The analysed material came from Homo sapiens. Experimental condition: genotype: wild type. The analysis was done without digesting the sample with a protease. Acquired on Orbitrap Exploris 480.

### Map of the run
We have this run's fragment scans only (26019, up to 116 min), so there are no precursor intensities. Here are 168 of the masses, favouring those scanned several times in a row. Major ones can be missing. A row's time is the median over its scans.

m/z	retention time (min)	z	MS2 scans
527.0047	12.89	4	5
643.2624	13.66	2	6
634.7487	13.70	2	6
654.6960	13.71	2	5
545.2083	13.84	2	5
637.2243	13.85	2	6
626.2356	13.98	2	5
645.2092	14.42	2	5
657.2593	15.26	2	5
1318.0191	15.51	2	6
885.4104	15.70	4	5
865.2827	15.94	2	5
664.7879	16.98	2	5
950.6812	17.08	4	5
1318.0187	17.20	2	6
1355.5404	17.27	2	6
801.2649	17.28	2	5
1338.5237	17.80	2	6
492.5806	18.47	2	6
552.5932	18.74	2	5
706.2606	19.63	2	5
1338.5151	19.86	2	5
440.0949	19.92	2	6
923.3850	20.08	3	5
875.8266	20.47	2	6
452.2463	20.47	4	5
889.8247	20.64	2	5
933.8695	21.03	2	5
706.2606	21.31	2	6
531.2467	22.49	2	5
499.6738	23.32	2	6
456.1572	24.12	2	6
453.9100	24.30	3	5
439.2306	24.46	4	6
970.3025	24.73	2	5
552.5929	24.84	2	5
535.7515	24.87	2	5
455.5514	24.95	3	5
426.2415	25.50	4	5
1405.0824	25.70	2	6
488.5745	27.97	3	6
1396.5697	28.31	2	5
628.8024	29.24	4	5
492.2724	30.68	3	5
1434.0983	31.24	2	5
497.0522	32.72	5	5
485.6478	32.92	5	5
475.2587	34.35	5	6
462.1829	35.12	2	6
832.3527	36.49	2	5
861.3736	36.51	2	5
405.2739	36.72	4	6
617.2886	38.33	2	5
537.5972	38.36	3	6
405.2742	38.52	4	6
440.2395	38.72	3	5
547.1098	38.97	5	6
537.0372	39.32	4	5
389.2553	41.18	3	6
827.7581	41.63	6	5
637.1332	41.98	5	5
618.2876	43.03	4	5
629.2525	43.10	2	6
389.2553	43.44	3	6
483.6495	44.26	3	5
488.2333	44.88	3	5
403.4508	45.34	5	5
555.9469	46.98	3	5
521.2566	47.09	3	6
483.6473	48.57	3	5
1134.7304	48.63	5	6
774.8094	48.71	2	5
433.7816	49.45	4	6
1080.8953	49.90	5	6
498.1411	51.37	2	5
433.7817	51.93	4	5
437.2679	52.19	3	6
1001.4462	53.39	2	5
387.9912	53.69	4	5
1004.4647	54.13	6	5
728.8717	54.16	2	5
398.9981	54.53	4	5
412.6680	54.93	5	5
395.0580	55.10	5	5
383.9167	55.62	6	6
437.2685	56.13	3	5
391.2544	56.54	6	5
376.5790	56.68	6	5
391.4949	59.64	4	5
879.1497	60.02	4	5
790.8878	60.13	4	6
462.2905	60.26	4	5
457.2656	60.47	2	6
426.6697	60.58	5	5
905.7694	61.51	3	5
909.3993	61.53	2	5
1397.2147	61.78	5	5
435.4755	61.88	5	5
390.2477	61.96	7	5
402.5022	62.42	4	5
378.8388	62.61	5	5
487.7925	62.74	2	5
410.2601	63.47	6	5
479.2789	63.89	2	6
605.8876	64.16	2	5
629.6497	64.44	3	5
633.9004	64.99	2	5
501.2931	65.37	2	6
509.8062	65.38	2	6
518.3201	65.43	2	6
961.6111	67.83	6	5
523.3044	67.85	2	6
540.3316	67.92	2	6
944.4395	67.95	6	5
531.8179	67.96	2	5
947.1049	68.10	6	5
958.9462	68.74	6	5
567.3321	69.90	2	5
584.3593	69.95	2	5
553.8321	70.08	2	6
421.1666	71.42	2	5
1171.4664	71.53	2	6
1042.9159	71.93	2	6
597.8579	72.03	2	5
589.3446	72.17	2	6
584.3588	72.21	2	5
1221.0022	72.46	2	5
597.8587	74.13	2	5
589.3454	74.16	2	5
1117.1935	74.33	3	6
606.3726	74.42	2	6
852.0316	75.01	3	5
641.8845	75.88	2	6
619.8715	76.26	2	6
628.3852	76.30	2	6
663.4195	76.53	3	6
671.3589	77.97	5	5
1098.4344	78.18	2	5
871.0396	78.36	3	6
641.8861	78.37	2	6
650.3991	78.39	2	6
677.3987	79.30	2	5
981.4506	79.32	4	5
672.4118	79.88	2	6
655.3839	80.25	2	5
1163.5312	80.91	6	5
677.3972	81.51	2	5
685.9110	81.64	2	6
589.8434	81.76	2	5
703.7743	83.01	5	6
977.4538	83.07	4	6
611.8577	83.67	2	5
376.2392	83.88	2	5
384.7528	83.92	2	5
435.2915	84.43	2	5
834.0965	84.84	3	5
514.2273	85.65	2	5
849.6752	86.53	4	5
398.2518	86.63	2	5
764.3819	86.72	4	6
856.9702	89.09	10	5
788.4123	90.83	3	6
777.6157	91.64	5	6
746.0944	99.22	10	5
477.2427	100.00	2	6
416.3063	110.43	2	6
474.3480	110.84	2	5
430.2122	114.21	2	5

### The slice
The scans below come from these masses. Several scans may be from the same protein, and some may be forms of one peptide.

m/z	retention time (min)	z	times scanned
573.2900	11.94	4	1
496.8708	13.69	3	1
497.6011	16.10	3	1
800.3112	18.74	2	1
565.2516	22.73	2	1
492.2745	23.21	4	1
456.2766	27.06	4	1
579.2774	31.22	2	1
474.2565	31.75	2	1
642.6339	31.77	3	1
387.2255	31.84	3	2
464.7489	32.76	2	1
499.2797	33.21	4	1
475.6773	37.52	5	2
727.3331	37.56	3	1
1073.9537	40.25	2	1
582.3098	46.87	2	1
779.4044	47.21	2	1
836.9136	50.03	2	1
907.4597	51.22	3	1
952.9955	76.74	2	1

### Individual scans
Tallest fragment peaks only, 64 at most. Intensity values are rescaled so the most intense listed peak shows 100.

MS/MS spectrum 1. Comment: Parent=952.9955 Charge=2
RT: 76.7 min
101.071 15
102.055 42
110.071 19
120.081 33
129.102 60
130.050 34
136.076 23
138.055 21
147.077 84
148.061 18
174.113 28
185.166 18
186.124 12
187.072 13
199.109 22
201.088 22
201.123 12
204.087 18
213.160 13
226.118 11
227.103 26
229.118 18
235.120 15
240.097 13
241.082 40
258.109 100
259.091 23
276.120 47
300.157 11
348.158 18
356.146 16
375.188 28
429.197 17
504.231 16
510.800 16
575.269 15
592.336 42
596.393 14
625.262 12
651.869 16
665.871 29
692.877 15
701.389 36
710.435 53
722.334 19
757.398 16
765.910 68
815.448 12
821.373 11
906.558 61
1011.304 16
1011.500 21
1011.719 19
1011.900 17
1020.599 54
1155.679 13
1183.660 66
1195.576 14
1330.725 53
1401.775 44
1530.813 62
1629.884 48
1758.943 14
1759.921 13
Likeliest peptide: LVLNRNPVNYFAEVEQ (0.99)
Ion assignments: y2-18 = 258.11, y1 = 147.08, b13^2 = 765.91, b10 = 1183.66, b13 = 1530.81, b8 = 906.56, b9 = 1020.60, b6 = 710.44, b11 = 1330.73, b14 = 1629.88, y2 = 276.12, b12 = 1401.78, b10^2 = 592.34, immonium E = 102.06, b12^2 = 701.39, y1-17 = 130.05, immonium F = 120.08, b11^2 = 665.87, y3 = 375.19, y2-17 = 259.09, immonium Y = 136.08, AE internal = 201.09, y6 = 722.33, FAE internal = 348.16, a2 = 185.17, EV internal = 229.12, AEVE internal = 429.20, y4 = 504.23, b13-17^2 = 757.40, b9^2 = 510.80, b12-17^2 = 692.88, y5 = 575.27, immonium Q = 101.07, y10 = 1195.58, b5 = 596.39, b15 = 1758.94, b2 = 213.16, b14^2 = 815.45, EV-28 internal = 201.12, AEV internal = 300.16

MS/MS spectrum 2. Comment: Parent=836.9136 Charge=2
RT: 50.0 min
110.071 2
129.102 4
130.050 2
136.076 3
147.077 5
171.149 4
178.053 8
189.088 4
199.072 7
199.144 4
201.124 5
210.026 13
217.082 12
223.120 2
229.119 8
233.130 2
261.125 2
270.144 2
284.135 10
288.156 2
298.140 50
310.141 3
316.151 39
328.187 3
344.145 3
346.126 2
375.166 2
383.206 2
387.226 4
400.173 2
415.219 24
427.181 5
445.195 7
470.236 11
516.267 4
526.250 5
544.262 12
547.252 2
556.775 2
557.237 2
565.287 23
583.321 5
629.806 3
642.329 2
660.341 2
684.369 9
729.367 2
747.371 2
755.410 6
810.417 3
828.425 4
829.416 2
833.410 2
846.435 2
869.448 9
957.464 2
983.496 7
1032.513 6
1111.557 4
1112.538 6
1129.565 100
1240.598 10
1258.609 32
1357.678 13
Likeliest peptide: DTVVEPYNATLSVHQ (0.99)
Ion assignments: y10 = 1129.57, b3-18 = 298.14, b3 = 316.15, y11 = 1258.61, b4 = 415.22, y10^2 = 565.29, y12 = 1357.68, b2 = 217.08, b5 = 544.26, y4 = 470.24, y2 = 284.14, y11-18 = 1240.60, y8 = 869.45, y6 = 684.37, VE internal = 229.12, b2-18 = 199.07, y10-17 = 1112.54, y9 = 1032.51, y7 = 755.41, b5-18 = 526.25, y1 = 147.08, y5 = 583.32, TV internal = 201.12, y10-18 = 1111.56, a4 = 387.23, a2 = 189.09, VV-28 internal = 171.15, VV internal = 199.14, a5 = 516.27, immonium Y = 136.08, VVE internal = 328.19, y11^2 = 629.81, y3 = 383.21, immonium H = 110.07, PYNATL internal = 660.34, y10-17^2 = 556.78, a3 = 288.16, PY internal = 261.13, PYN internal = 375.17, PY-28 internal = 233.13, PYNAT internal = 547.25, y1-17 = 130.05

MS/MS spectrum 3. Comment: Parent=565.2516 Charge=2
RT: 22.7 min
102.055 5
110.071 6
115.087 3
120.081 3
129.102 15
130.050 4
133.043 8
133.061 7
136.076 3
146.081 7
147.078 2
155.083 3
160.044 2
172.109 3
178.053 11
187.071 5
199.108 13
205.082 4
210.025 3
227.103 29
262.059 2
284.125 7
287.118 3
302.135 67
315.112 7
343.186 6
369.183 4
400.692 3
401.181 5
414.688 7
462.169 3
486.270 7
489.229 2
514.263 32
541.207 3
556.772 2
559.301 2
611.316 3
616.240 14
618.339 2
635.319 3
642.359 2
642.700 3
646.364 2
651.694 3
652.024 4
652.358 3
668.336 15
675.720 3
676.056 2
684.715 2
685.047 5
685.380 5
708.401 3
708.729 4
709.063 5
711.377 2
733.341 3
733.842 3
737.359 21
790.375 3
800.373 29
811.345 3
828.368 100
Likeliest peptide: DRELPGC(+57.02)PEG (0.99)
Ion assignments: b7 = 828.37, y3 = 302.14, b4 = 514.26, a7 = 800.37, PE internal = 227.10, b6 = 668.34, y6 = 616.24, PE-28 internal = 199.11, immonium C(cam) = 133.04, b7^2 = 414.69, y3-18 = 284.13, PGC(+57.02) internal = 315.11, a4 = 486.27, y2-18 = 187.07, b3 = 401.18, immonium E = 102.06, y2 = 205.08, PGC(+57.02)PE internal = 541.21, b7-17 = 811.35, b5 = 611.32, y4 = 462.17, PG internal = 155.08

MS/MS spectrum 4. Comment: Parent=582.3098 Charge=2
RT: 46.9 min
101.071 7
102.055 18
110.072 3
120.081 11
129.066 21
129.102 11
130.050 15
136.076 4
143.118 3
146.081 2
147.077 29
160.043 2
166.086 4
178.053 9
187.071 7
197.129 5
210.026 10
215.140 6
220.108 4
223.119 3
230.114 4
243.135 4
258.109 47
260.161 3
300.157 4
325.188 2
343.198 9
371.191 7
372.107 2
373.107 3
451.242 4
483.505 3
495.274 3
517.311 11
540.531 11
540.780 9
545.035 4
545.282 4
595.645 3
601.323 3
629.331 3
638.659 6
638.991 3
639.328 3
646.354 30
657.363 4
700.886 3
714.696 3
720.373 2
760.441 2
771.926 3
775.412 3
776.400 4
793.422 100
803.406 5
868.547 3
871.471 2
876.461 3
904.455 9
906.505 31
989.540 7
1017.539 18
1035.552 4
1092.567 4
Likeliest peptide: AGEIFERTLQ (0.99)
Ion assignments: y6 = 793.42, b3 = 258.11, y7 = 906.51, y5 = 646.35, y1 = 147.08, b2 = 129.07, immonium E = 102.06, b9 = 1017.54, y1-17 = 130.05, immonium F = 120.08, y4 = 517.31, b8 = 904.46, y3-18 = 343.20, b4 = 371.19, a2 = 101.07, GE internal = 187.07, a9 = 989.54, TL internal = 215.14, b7 = 803.41, TL-18 internal = 197.13, a3 = 230.11, y6-17 = 776.40, y9 = 1092.57, y2-17 = 243.14, y8 = 1035.55, GEI internal = 300.16, y2 = 260.16, y5-17 = 629.33, y6-18 = 775.41, a8 = 876.46

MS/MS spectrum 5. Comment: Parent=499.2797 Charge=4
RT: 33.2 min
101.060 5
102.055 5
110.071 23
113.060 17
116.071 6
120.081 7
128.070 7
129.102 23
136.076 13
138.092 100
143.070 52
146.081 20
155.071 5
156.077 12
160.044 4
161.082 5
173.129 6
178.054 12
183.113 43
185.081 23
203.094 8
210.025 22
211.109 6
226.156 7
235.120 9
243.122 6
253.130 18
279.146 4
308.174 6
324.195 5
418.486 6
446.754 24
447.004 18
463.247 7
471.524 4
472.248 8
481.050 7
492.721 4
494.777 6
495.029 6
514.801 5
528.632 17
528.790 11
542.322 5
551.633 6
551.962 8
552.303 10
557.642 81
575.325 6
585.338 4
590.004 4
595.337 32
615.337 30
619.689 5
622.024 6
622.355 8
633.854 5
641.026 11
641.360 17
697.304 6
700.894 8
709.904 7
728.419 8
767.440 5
Likeliest peptide: (-17.03)-QVLSTRNENKLLPKHPH (0.99)
Ion assignments: y14^3 = 557.64, a2 = 183.11, y15^3 = 595.34, y5 = 615.34, y15^4 = 446.75, immonium H = 110.07, y2 = 253.13, y15^4 M+1 = 447.00, y13^3 = 528.63, y1 = 156.08, y2-18 = 235.12, y6 = 728.42, prec-17^4 = 495.03, b2 = 211.11, y14^4 = 418.49, prec-18^4 = 494.78, y5^2 = 308.17, immonium E = 102.06, b3 = 324.20, b11^2 = 633.85, y9^2 = 542.32, y16^4 = 471.52

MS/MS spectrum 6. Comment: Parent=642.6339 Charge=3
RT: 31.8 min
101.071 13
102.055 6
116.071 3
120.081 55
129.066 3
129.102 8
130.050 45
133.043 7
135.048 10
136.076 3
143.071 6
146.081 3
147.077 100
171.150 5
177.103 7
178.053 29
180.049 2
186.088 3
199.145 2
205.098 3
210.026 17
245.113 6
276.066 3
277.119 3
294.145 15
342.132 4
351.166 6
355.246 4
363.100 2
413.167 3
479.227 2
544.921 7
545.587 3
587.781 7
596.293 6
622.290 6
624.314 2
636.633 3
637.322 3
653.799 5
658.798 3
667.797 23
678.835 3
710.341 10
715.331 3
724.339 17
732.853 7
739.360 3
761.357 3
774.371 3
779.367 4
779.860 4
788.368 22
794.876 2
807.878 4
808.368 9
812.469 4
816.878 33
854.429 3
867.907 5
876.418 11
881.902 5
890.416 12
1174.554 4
Likeliest peptide: VVRKEAESC(+57.02)DC(+57.02)LQGFQ (0.99)
Ion assignments: y1 = 147.08, immonium F = 120.08, y1-17 = 130.05, b14^2 = 816.88, b11^2 = 667.80, b13^2 = 788.37, b12^2 = 724.34, y2 = 294.15, immonium Q = 101.07, b15^2 = 890.42, b14-17^2 = 808.37, GF-28 internal = 177.10, b10^2 = 587.78, immonium C(cam) = 133.04, y3 = 351.17, immonium E = 102.06, a2 = 171.15, b15-17^2 = 881.90, b7 = 812.47, b10 = 1174.55, b13-17^2 = 779.86, b13-18^2 = 779.37, b3 = 355.25, b14-18^2 = 807.88, y2-17 = 277.12, GF internal = 205.10, b11-18^2 = 658.80, b12-18^2 = 715.33, QG internal = 186.09, C(+57.02)D internal = 276.07, prec-18^3 = 636.63, y1-18 = 129.07, SC(+57.02)D internal = 363.10, b2 = 199.15, y4 = 479.23

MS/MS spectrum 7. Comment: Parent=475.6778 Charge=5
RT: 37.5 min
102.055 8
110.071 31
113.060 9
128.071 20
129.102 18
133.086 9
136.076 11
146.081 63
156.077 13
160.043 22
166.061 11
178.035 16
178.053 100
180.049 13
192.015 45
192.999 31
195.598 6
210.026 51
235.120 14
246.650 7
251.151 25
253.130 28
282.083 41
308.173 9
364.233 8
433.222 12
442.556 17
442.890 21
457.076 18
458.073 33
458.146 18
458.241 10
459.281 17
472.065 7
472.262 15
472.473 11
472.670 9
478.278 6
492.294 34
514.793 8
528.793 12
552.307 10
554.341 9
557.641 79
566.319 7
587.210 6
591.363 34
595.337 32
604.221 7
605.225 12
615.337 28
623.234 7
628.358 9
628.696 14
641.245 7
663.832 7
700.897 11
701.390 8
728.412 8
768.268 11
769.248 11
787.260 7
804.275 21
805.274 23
Compared with scan 5, this peptide measures about 380.26 Da heavier. Shared peaks include scan 5's y1, y2, y5, y5^2, y14^3 and y15^3. Moved by the same mass: scan 5's b2 to 591.36 (b5 here).
Likeliest peptide: LHLQVLSTRNENKLLPKHPH (0.99)
Ion assignments: y14^3 = 557.64, b5 = 591.36, b4 = 492.29, y15^3 = 595.34, immonium H = 110.07, y2 = 253.13, y5 = 615.34, b2 = 251.15, y2-18 = 235.12, y16^3 M+1 = 628.70, y1 = 156.08, y16^3 = 628.36, y5^2 = 308.17, immonium E = 102.06, b3 = 364.23, b4^2 = 246.65, HLQV internal = 478.28, y3^2 = 195.60

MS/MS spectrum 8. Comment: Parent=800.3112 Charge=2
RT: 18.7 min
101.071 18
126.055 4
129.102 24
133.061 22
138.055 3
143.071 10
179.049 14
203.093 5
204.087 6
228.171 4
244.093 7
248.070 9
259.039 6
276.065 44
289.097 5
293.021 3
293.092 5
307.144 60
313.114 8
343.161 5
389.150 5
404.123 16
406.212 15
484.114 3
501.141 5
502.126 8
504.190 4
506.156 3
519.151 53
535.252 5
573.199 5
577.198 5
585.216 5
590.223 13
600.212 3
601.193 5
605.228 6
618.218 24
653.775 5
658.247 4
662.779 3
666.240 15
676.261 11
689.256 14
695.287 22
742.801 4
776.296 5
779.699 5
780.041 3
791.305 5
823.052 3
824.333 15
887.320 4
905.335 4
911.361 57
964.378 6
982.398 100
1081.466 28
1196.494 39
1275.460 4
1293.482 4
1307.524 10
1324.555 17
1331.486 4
Likeliest peptide: DC(+57.02)QDVASEC(+57.02)EVKC(+57.02) (0.99)
Ion assignments: y8 = 982.40, y2 = 307.14, y7 = 911.36, b4 = 519.15, b2 = 276.07, y10 = 1196.49, y9 = 1081.47, b5 = 618.22, y5 = 695.29, immonium Q = 101.07, y11 = 1324.56, b3 = 404.12, y3 = 406.21, y6 = 824.33, b6 = 689.26, y1 = 179.05, a5 = 590.22, y11-17 = 1307.52, a2 = 248.07, b4-17 = 502.13, QD internal = 244.09, y8-18 = 964.38, y4 = 535.25, C(+57.02)Q internal = 289.10, prec-18^2 = 791.31, y11-18^2 = 653.78, QDV internal = 343.16, b7 = 776.30, C(+57.02)EV internal = 389.15, b5-17 = 601.19, b4-18 = 501.14, VK internal = 228.17, b11 = 1293.48, b8 = 905.34, b8-18 = 887.32, b11-18 = 1275.46, y12^2 = 742.80, b5-18 = 600.21, y11^2 = 662.78, SEC(+57.02)E internal = 506.16

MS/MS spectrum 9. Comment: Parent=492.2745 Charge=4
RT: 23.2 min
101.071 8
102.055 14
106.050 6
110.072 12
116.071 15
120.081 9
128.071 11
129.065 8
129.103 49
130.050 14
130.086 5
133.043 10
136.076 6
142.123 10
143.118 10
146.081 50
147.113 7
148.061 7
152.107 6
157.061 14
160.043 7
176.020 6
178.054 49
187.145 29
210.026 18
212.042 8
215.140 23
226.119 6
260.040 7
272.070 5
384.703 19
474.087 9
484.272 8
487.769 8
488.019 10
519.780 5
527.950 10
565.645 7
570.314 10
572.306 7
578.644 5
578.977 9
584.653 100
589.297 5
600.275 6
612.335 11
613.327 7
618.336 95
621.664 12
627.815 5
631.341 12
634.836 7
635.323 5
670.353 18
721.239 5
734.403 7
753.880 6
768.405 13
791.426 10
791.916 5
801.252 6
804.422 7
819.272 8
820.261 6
Likeliest peptide: LTGLNKAETAAKHGEAQVK (0.99)
Ion assignments: y17^3 = 584.65, y18^3 = 618.34, y1-18 = 129.10, a2 = 187.15, b2 = 215.14, y7^2 = 384.70, y13^2 = 670.35, immonium E = 102.06, y7 = 768.41, immonium H = 110.07, y6 = 631.34, y15^3 = 527.95, y11^2 = 570.31, prec-17^4 = 488.02, y15^2 = 791.43, prec-18^4 = 487.77, immonium Q = 101.07, y9^2 = 484.27, y16^3 = 565.65, y1 = 147.11, y12^2 = 634.84, y14^2 = 734.40, y6-18 = 613.33, y1-17 = 130.09

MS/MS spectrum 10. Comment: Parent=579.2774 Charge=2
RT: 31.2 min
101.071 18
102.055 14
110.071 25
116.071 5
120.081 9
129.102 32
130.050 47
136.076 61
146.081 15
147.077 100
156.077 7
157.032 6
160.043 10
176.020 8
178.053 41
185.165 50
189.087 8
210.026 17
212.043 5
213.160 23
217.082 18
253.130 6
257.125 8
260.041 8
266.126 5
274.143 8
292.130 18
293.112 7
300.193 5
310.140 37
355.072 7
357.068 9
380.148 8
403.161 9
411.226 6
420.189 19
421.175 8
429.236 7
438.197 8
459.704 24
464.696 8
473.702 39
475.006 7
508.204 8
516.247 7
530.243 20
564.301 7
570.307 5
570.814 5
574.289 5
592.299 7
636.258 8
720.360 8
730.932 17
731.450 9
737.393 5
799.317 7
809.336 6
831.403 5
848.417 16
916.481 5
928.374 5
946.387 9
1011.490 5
Likeliest peptide: LVSEYQQYQ (0.99)
Ion assignments: y1 = 147.08, immonium Y = 136.08, a2 = 185.17, y1-17 = 130.05, y2 = 310.14, b2 = 213.16, y3-18 = 420.19, y2-18 = 292.13, SE internal = 217.08, immonium Q = 101.07, b7 = 848.42, immonium E = 102.06, QQ internal = 257.13, SEY internal = 380.15, SEYQ internal = 508.20, b6 = 720.36, y3 = 438.20, y3-17 = 421.18, SE-28 internal = 189.09, b4 = 429.24, b5 = 592.30, y2-17 = 293.11, a5 = 564.30, b4-18 = 411.23, b8 = 1011.49, y7-17 = 928.37, b3 = 300.19, b5-18 = 574.29

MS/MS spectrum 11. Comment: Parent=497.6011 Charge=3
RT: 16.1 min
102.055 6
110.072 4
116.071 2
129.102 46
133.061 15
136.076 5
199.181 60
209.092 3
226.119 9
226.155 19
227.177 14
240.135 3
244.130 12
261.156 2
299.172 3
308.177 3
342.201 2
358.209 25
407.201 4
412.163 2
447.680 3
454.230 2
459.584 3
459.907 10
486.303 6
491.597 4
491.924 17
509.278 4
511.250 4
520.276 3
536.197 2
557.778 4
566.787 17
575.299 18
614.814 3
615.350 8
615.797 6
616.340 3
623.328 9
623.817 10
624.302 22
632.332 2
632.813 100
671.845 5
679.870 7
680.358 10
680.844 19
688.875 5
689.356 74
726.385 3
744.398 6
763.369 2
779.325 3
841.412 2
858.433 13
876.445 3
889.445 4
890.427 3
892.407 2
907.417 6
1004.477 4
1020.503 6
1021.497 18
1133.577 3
Likeliest peptide: LLDKYNEEKPKN (0.99)
Ion assignments: y10^2 = 632.81, y11^2 = 689.36, a2 = 199.18, y3 = 358.21, y10-17^2 = 624.30, y11-17^2 = 680.84, KP internal = 226.16, y8 = 1021.50, y9^2 = 575.30, prec-17^3 = 491.92, y9-17^2 = 566.79, y1 = 133.06, b2 = 227.18, y7 = 858.43, y2-17 = 244.13, y11^3 = 459.91, y5 = 615.35, b11^2 = 679.87, y4 = 486.30, immonium E = 102.06, immonium Y = 136.08, y8^2 = 511.25, prec-18^3 = 491.60, y8-17 = 1004.48, b7 = 876.45, y6-18 = 726.39, LDKY internal = 520.28, b9 = 1133.58, y5-18^2 = 299.17, b5-17 = 616.34, y5^2 = 308.18, y2 = 261.16, y7-17 = 841.41, YNEE internal = 536.20, b3 = 342.20

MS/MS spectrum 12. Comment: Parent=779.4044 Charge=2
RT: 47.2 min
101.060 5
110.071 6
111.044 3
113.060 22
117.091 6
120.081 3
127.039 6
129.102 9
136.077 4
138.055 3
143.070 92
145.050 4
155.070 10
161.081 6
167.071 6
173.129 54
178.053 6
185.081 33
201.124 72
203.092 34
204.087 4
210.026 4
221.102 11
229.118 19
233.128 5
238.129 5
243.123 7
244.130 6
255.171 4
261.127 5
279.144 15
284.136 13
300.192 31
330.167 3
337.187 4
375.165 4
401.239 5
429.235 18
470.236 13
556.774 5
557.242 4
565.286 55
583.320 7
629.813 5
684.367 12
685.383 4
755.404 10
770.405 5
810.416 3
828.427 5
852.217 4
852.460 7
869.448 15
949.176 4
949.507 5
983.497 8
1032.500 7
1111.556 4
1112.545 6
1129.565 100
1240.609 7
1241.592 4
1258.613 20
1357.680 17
Compared with scan 2, the neutral mass is about 115.02 Da lighter. Recurring here: that scan's y6, y7, y8, y10, y10^2, y11, y11^2 and y12. Moved by the same mass: that scan's b4 to 300.19 (b3 here), b5 to 429.24 (b4 here).
Likeliest peptide: TVVEPYNATLSVHQ (0.99)
Ion assignments: y10 = 1129.57, b2 = 201.12, y10^2 = 565.29, a2 = 173.13, b3 = 300.19, y11 = 1258.61, VE internal = 229.12, b4 = 429.24, y12 = 1357.68, y8 = 869.45, y2 = 284.14, y4 = 470.24, y6 = 684.37, y7 = 755.40, y5 = 583.32, immonium H = 110.07, y10-17 = 1112.55, y11^2 = 629.81, a4 = 401.24, y10-17^2 = 556.77, y10-18 = 1111.56, y11-17 = 1241.59, PYN internal = 375.17, immonium Y = 136.08

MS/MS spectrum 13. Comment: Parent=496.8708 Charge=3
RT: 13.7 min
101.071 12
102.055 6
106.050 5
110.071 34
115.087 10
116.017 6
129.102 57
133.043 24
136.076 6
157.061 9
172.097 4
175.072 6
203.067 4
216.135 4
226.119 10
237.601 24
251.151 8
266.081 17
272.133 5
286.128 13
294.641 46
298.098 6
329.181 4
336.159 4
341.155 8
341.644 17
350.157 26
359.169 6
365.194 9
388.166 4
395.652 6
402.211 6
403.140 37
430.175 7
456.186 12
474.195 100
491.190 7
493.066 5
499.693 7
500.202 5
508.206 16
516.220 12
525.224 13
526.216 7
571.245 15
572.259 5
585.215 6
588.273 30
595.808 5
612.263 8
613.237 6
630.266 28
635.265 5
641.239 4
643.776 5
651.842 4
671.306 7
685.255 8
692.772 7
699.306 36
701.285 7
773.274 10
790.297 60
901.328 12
Likeliest peptide: SDRDPQC(+57.02)NLHC(+57.02)S (0.99)
Ion assignments: b4 = 474.20, y6 = 790.30, y3 = 403.14, b6 = 699.31, immonium H = 110.07, y5 = 630.27, b6^2 = 350.16, b4^2 = 237.60, immonium C(cam) = 133.04, b6-17^2 = 341.64, y2 = 266.08, y8^2 = 508.21, b5 = 571.25, b5^2 = 286.13, C(+57.02)NLH internal = 525.22, immonium Q = 101.07, y4 = 516.22, b4-18 = 456.19, y7-17 = 901.33, PQ internal = 226.12, y6-17 = 773.27, NLH internal = 365.19, LH internal = 251.15, b10^2 = 612.26, b3-18 = 341.16, y11^2 = 701.29, y11-17^2 = 692.77, prec-17^3 = 491.19, b7^2 = 430.18, y8-17^2 = 499.69, a2 = 175.07, HC(+57.02) internal = 298.10, y5-17 = 613.24, b3 = 359.17, y6^2 = 395.65, DR internal = 272.13, y10^2 = 643.78, y10-17^2 = 635.27, y1 = 106.05, b2 = 203.07, C(+57.02)NL internal = 388.17

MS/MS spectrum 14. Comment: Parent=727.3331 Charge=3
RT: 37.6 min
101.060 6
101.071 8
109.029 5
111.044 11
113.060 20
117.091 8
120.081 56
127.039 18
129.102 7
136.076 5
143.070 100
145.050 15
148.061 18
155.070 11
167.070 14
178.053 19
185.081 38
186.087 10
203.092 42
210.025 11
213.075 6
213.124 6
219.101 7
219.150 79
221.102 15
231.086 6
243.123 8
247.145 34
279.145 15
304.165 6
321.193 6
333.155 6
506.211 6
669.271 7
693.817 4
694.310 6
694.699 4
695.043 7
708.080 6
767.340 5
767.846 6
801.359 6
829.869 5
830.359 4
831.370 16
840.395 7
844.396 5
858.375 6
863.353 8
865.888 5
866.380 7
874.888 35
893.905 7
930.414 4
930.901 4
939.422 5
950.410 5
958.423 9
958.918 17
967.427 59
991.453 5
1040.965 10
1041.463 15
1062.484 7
Likeliest peptide: VFGQSGAGNNWAKGHYTEGAE (0.99)
Ion assignments: a2 = 219.15, y19^2 = 967.43, immonium F = 120.08, y17^2 = 874.89, b2 = 247.15, y1 = 148.06, y19-17^2 = 958.92, y16^2 = 831.37, y20^2 M+1 = 1041.46, y20^2 = 1040.97, GQ internal = 186.09, y19-18^2 = 958.42, immonium Q = 101.07, y8 = 863.35, y2 = 219.10, y6 = 669.27, y10 = 1062.48, y17-17^2 = 866.38, y20^3 = 694.31, y14^2 M+1 = 767.85, b9-17 = 801.36, FGQ internal = 333.16, y5 = 506.21, b3 = 304.17, y9 = 991.45, immonium Y = 136.08, y17-18^2 = 865.89, y14^2 = 767.34, y18-17^2 = 930.41

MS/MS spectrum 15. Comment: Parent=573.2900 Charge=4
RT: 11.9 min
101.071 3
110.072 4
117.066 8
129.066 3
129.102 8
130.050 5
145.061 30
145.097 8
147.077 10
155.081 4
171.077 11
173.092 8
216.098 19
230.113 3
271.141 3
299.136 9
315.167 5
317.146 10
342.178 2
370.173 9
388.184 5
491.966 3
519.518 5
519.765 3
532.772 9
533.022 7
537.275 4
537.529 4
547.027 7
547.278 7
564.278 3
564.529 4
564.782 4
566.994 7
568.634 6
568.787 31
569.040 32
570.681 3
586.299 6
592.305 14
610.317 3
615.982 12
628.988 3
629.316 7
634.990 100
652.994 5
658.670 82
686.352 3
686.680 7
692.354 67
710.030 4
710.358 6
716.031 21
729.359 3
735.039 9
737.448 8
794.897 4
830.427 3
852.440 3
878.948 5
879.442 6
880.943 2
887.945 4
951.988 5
Likeliest peptide: SGATAGAAGGRGKGAYQDRDKPAQ (0.90)
Ion assignments: y19^3 = 634.99, y20^3 = 658.67, y21^3 = 692.35, prec-18^4 M+1 = 569.04, prec-18^4 = 568.79, b2 = 145.06, y22^3 = 716.03, b3 = 216.10, y17^3 = 592.31, y18^3 = 615.98, y1 = 147.08, b4 = 317.15, y23^3 = 735.04, b5-18 = 370.17, b4-18 = 299.14, AT-28 internal = 145.10, a2 = 117.07, AT internal = 173.09, y17-17^2 = 879.44, y1-17 = 130.05, y3 = 315.17, y17-18^2 = 878.95, y21^4 = 519.52, b5 = 388.18, y19^2 = 951.99, y17^2 = 887.95, AT-18 internal = 155.08, y22^4 = 537.28, y22^4 M+1 = 537.53, y21^4 M+1 = 519.77, y16^2 = 852.44, GAT internal = 230.11, immonium Q = 101.07, AGAA internal = 271.14, y1-18 = 129.07

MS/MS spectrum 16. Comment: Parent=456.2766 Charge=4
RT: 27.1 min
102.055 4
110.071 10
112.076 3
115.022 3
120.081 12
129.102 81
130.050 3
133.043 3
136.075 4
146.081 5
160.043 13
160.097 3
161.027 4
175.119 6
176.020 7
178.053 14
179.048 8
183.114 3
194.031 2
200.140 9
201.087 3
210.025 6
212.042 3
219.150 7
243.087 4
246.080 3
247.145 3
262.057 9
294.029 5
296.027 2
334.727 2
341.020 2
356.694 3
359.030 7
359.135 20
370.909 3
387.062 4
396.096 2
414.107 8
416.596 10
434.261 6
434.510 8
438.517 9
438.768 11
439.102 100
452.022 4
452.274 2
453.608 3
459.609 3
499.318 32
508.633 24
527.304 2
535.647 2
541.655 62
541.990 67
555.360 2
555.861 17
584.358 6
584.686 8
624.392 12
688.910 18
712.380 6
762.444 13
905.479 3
Likeliest peptide: AKVFEHIGKRTPIAVR (0.99)
Ion assignments: y14^3 M+1 = 541.99, y14^3 = 541.66, y9^2 = 499.32, y13^3 = 508.63, y12^2 = 688.91, y10^2 = 555.86, y13^2 = 762.44, immonium F = 120.08, y11^2 = 624.39, y15^4 M+1 = 438.77, immonium H = 110.07, y11^3 = 416.60, b2 = 200.14, y15^4 = 438.52, b6 = 712.38, y1 = 175.12, y15^3 = 584.36, immonium E = 102.06, prec-17^4 = 452.02, b2-17 = 183.11, y12^3 = 459.61, b6^2 = 356.69, y10^3 = 370.91, y5 = 555.36, prec-17^4 M+1 = 452.27

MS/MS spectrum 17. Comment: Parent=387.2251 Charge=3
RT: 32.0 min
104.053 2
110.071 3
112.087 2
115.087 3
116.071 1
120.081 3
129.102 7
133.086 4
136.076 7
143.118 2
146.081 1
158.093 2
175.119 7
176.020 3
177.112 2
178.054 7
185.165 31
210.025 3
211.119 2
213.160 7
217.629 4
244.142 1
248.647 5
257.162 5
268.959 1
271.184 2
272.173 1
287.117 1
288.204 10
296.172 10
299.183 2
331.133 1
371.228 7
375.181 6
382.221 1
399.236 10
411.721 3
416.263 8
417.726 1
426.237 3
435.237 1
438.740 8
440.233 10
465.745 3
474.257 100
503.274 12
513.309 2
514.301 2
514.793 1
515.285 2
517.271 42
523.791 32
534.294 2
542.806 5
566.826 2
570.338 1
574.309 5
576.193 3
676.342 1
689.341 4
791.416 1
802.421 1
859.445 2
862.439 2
Likeliest peptide: LVAGIDRYPR (0.99)
Ion assignments: y8^2 = 474.26, y9^2 = 523.79, a2 = 185.17, y4^2 = 296.17, y7^2 = 438.74, immonium Y = 136.08, b2 = 213.16, y1 = 175.12, y4-17 = 574.31, y5-17 = 689.34, y8-17^2 = 465.75, y7-17 = 859.45, y1-17 = 158.09, immonium R-17 = 112.09, y2 = 272.17, y3 = 435.24, y6-17 = 802.42

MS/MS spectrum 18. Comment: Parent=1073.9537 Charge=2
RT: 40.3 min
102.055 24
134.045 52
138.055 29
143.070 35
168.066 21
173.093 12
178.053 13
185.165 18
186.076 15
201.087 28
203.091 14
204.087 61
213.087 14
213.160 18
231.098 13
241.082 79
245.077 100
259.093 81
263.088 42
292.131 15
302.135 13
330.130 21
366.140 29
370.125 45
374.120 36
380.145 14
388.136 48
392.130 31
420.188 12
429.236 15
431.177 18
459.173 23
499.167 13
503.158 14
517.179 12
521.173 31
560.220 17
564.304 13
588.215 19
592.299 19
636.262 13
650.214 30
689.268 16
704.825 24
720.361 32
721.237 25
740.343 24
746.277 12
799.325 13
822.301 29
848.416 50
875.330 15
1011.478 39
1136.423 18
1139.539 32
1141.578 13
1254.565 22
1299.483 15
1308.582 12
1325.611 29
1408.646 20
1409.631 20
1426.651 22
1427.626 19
Compared with scan 10, this peptide measures about 989.35 Da heavier. Recurring here: scan 10's b2, b4, b5, b6, b7 and b8. Shifted by that mass: that scan's y1 to 1136.42 (y10 here), y2 to 1299.48 (y11 here).
Likeliest peptide: LVSEYQQYQDATAEEEED (0.99)
Ion assignments: y2-18 = 245.08, EE internal = 259.09, EE-18 internal = 241.08, y1 = 134.05, b7 = 848.42, EEE internal = 388.14, EEE-18 internal = 370.13, y2 = 263.09, b8 = 1011.48, y3-18 = 374.12, b9 = 1139.54, b6 = 720.36, y3 = 392.13, y4 = 521.17, y5 = 650.21, y7 = 822.30, b11 = 1325.61, AE internal = 201.09, immonium E = 102.06, AEEE internal = 459.17, b10 = 1254.57, b12 = 1426.65, AEE internal = 330.13, b12-17 = 1409.63, b12-18 = 1408.65, b5 = 592.30, b2 = 213.16, y10 = 1136.42, TAEE internal = 431.18, a2 = 185.17, y8-18 = 875.33, YQ internal = 292.13, b4 = 429.24, y11 = 1299.48, SEY internal = 380.15, y4-18 = 503.16, EE-28 internal = 231.10, TAE internal = 302.14, a5 = 564.30, YQQ internal = 420.19, AT internal = 173.09, b11-17 = 1308.58, EEEE internal = 517.18

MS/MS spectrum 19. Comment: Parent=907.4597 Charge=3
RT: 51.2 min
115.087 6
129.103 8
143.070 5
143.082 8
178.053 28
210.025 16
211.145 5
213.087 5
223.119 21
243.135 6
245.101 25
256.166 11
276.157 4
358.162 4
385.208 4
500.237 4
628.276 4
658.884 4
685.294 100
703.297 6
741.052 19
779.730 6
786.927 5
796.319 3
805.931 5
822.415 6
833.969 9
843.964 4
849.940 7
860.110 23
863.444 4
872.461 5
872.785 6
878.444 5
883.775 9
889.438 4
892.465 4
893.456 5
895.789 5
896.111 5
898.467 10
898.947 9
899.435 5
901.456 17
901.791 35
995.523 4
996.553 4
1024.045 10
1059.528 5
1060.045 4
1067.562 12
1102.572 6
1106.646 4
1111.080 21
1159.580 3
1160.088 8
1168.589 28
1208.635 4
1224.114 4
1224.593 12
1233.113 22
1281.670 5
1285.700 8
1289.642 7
Likeliest peptide: AALEDSSGSSELQEIMRRRQEKIS (0.90)
Ion assignments: prec-17^3 = 901.79, y20^2 = 1168.59, y21^2 = 1233.11, y19^2 = 1111.08, prec-18^3 = 901.46, y21-17^2 = 1224.59, y18^2 = 1067.56, b3 = 256.17, y17^2 = 1024.05, y20-17^2 = 1160.09, b2 = 143.08, y22^2 = 1289.64, y19-17^2 = 1102.57, a2 = 115.09, y13^2 = 843.96, b5 = 500.24, y21-18^2 = 1224.11, LED internal = 358.16, y16^2 = 995.52, b4 = 385.21, y10^2 = 658.88, y20-18^2 = 1159.58

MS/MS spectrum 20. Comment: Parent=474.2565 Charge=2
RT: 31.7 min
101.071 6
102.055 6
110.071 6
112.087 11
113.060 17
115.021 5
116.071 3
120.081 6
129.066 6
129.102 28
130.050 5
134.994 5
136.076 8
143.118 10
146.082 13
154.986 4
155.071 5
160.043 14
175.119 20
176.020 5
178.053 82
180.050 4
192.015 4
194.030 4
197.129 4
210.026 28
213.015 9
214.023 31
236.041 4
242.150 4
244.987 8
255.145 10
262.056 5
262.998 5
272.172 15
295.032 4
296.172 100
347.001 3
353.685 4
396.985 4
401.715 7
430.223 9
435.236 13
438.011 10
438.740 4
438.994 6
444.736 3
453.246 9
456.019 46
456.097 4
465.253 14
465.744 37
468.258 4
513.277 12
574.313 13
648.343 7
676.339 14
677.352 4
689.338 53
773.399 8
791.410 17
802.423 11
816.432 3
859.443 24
Compared with scan 17, the neutral mass is about 212.16 Da lighter. Recurring here: that scan's y1, y2, y3, y4^2 and y7^2.
Likeliest peptide: AGIDRYPR (0.99)
Ion assignments: y4^2 = 296.17, y5-17 = 689.34, prec-17^2 = 465.74, y7-17 = 859.44, y1 = 175.12, y2 = 272.17, prec-18^2 = 465.25, b6 = 676.34, y3 = 435.24, y4-17 = 574.31, b5 = 513.28, y6-17 = 802.42, immonium R-17 = 112.09, y2-17 = 255.15, y7-17^2 = 430.22, b7 = 773.40, immonium Y = 136.08, y6-17^2 = 401.72, a6 = 648.34, a2 = 101.07, b2 = 129.07, y7^2 = 438.74, b3 = 242.15, y5^2 = 353.69

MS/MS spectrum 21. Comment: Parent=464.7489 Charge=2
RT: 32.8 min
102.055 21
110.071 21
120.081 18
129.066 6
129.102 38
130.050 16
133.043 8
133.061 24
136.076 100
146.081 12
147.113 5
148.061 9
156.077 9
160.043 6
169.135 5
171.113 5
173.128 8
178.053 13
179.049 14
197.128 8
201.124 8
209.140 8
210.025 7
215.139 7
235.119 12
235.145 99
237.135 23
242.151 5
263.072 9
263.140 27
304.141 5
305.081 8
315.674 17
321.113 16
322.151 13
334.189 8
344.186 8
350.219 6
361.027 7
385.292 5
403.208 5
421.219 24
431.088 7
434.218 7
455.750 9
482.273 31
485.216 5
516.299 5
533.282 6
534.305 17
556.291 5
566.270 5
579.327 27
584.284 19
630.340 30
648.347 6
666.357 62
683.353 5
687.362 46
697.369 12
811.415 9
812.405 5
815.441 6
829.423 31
Likeliest peptide: VYSPHVLN (0.99)
Ion assignments: immonium Y = 136.08, a2 = 235.15, y6 = 666.36, y4 = 482.27, y7 = 829.42, y5 = 579.33, b2 = 263.14, y1 = 133.06, SPHV internal = 421.22, HV internal = 237.14, immonium H = 110.07, b5 = 584.28, SPH internal = 322.15, PH internal = 235.12, y7-18 = 811.42, HV-28 internal = 209.14, PHV internal = 334.19, y6-18 = 648.35, HVL internal = 350.22, YSPH internal = 485.22, b5-18 = 566.27, a5 = 556.29, SPH-18 internal = 304.14, b6 = 683.35

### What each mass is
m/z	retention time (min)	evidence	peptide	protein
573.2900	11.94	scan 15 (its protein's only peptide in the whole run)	SGATAGAAGGRGKGAYQDRDKPAQ	CCT4 (rests on one peptide)
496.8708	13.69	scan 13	SDRDPQC(+57.02)NLHC(+57.02)S	SMOC1
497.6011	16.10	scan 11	LLDKYNEEKPKN	CAT of Bos taurus, a contaminant
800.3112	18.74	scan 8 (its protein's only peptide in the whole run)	DC(+57.02)QDVASEC(+57.02)EVKC(+57.02)	TXN (rests on one peptide)
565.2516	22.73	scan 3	DRELPGC(+57.02)PEG	SMOC1
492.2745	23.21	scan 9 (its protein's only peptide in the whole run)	LTGLNKAETAAKHGEAQVK	PGAM1 (or a close relative) (rests on one peptide)
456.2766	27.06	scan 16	AKVFEHIGKRTPIAVR	CAT of Bos taurus, a contaminant
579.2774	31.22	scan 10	LVSEYQQYQ	TUBB (or a close relative)
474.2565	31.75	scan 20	AGIDRYPR	RPL27
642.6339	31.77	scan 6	VVRKEAESC(+57.02)DC(+57.02)LQGFQ	TUBB (or a close relative)
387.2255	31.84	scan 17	LVAGIDRYPR	RPL27
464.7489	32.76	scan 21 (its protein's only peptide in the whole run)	VYSPHVLN	DNM2 (or a close relative) (rests on one peptide)
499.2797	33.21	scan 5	(-17.03)-QVLSTRNENKLLPKHPH	DSG2
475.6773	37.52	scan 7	LHLQVLSTRNENKLLPKHPH	DSG2
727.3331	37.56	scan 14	VFGQSGAGNNWAKGHYTEGAE	TUBB (or a close relative)
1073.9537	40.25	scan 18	LVSEYQQYQDATAEEEED	TUBB (or a close relative)
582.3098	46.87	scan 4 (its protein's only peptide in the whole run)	AGEIFERTLQ	PXDN (rests on one peptide)
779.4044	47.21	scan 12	TVVEPYNATLSVHQ	TUBB (or a close relative)
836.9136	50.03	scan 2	DTVVEPYNATLSVHQ	TUBB (or a close relative)
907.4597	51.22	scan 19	AALEDSSGSSELQEIMRRRQEKIS	EPS8
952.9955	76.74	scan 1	LVLNRNPVNYFAEVEQ	CAT of Bos taurus, a contaminant

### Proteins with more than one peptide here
- Scans 1, 11 and 16: 3 peptides of Catalase (CAT, P00432, Bos taurus), a common contaminant. These scans cover residues 97-112, 316-331 and 496-507 of its 527 residues.
- Scans 2, 6, 10, 12, 14 and 18: 6 peptides of Tubulin beta chain (TUBB, P07437). These scans cover residues 91-111, 119-134, 177-191 and 418-435 of its 444 residues. Each could also come from a close relative.
- Scans 3 and 13: 2 peptides of SPARC-related modular calcium-binding protein 1 (SMOC1, Q9H4F8). These scans cover residues 37-48 and 309-318 of its 434 residues.
- Scans 5 and 7: 2 peptides of Desmoglein-2 (DSG2, Q14126). These scans cover residues 24-43 of its 1118 residues.
- Scans 17 and 20: 2 peptides of Large ribosomal subunit protein eL27 (RPL27, P61353). These scans cover residues 42-51 of its 136 residues.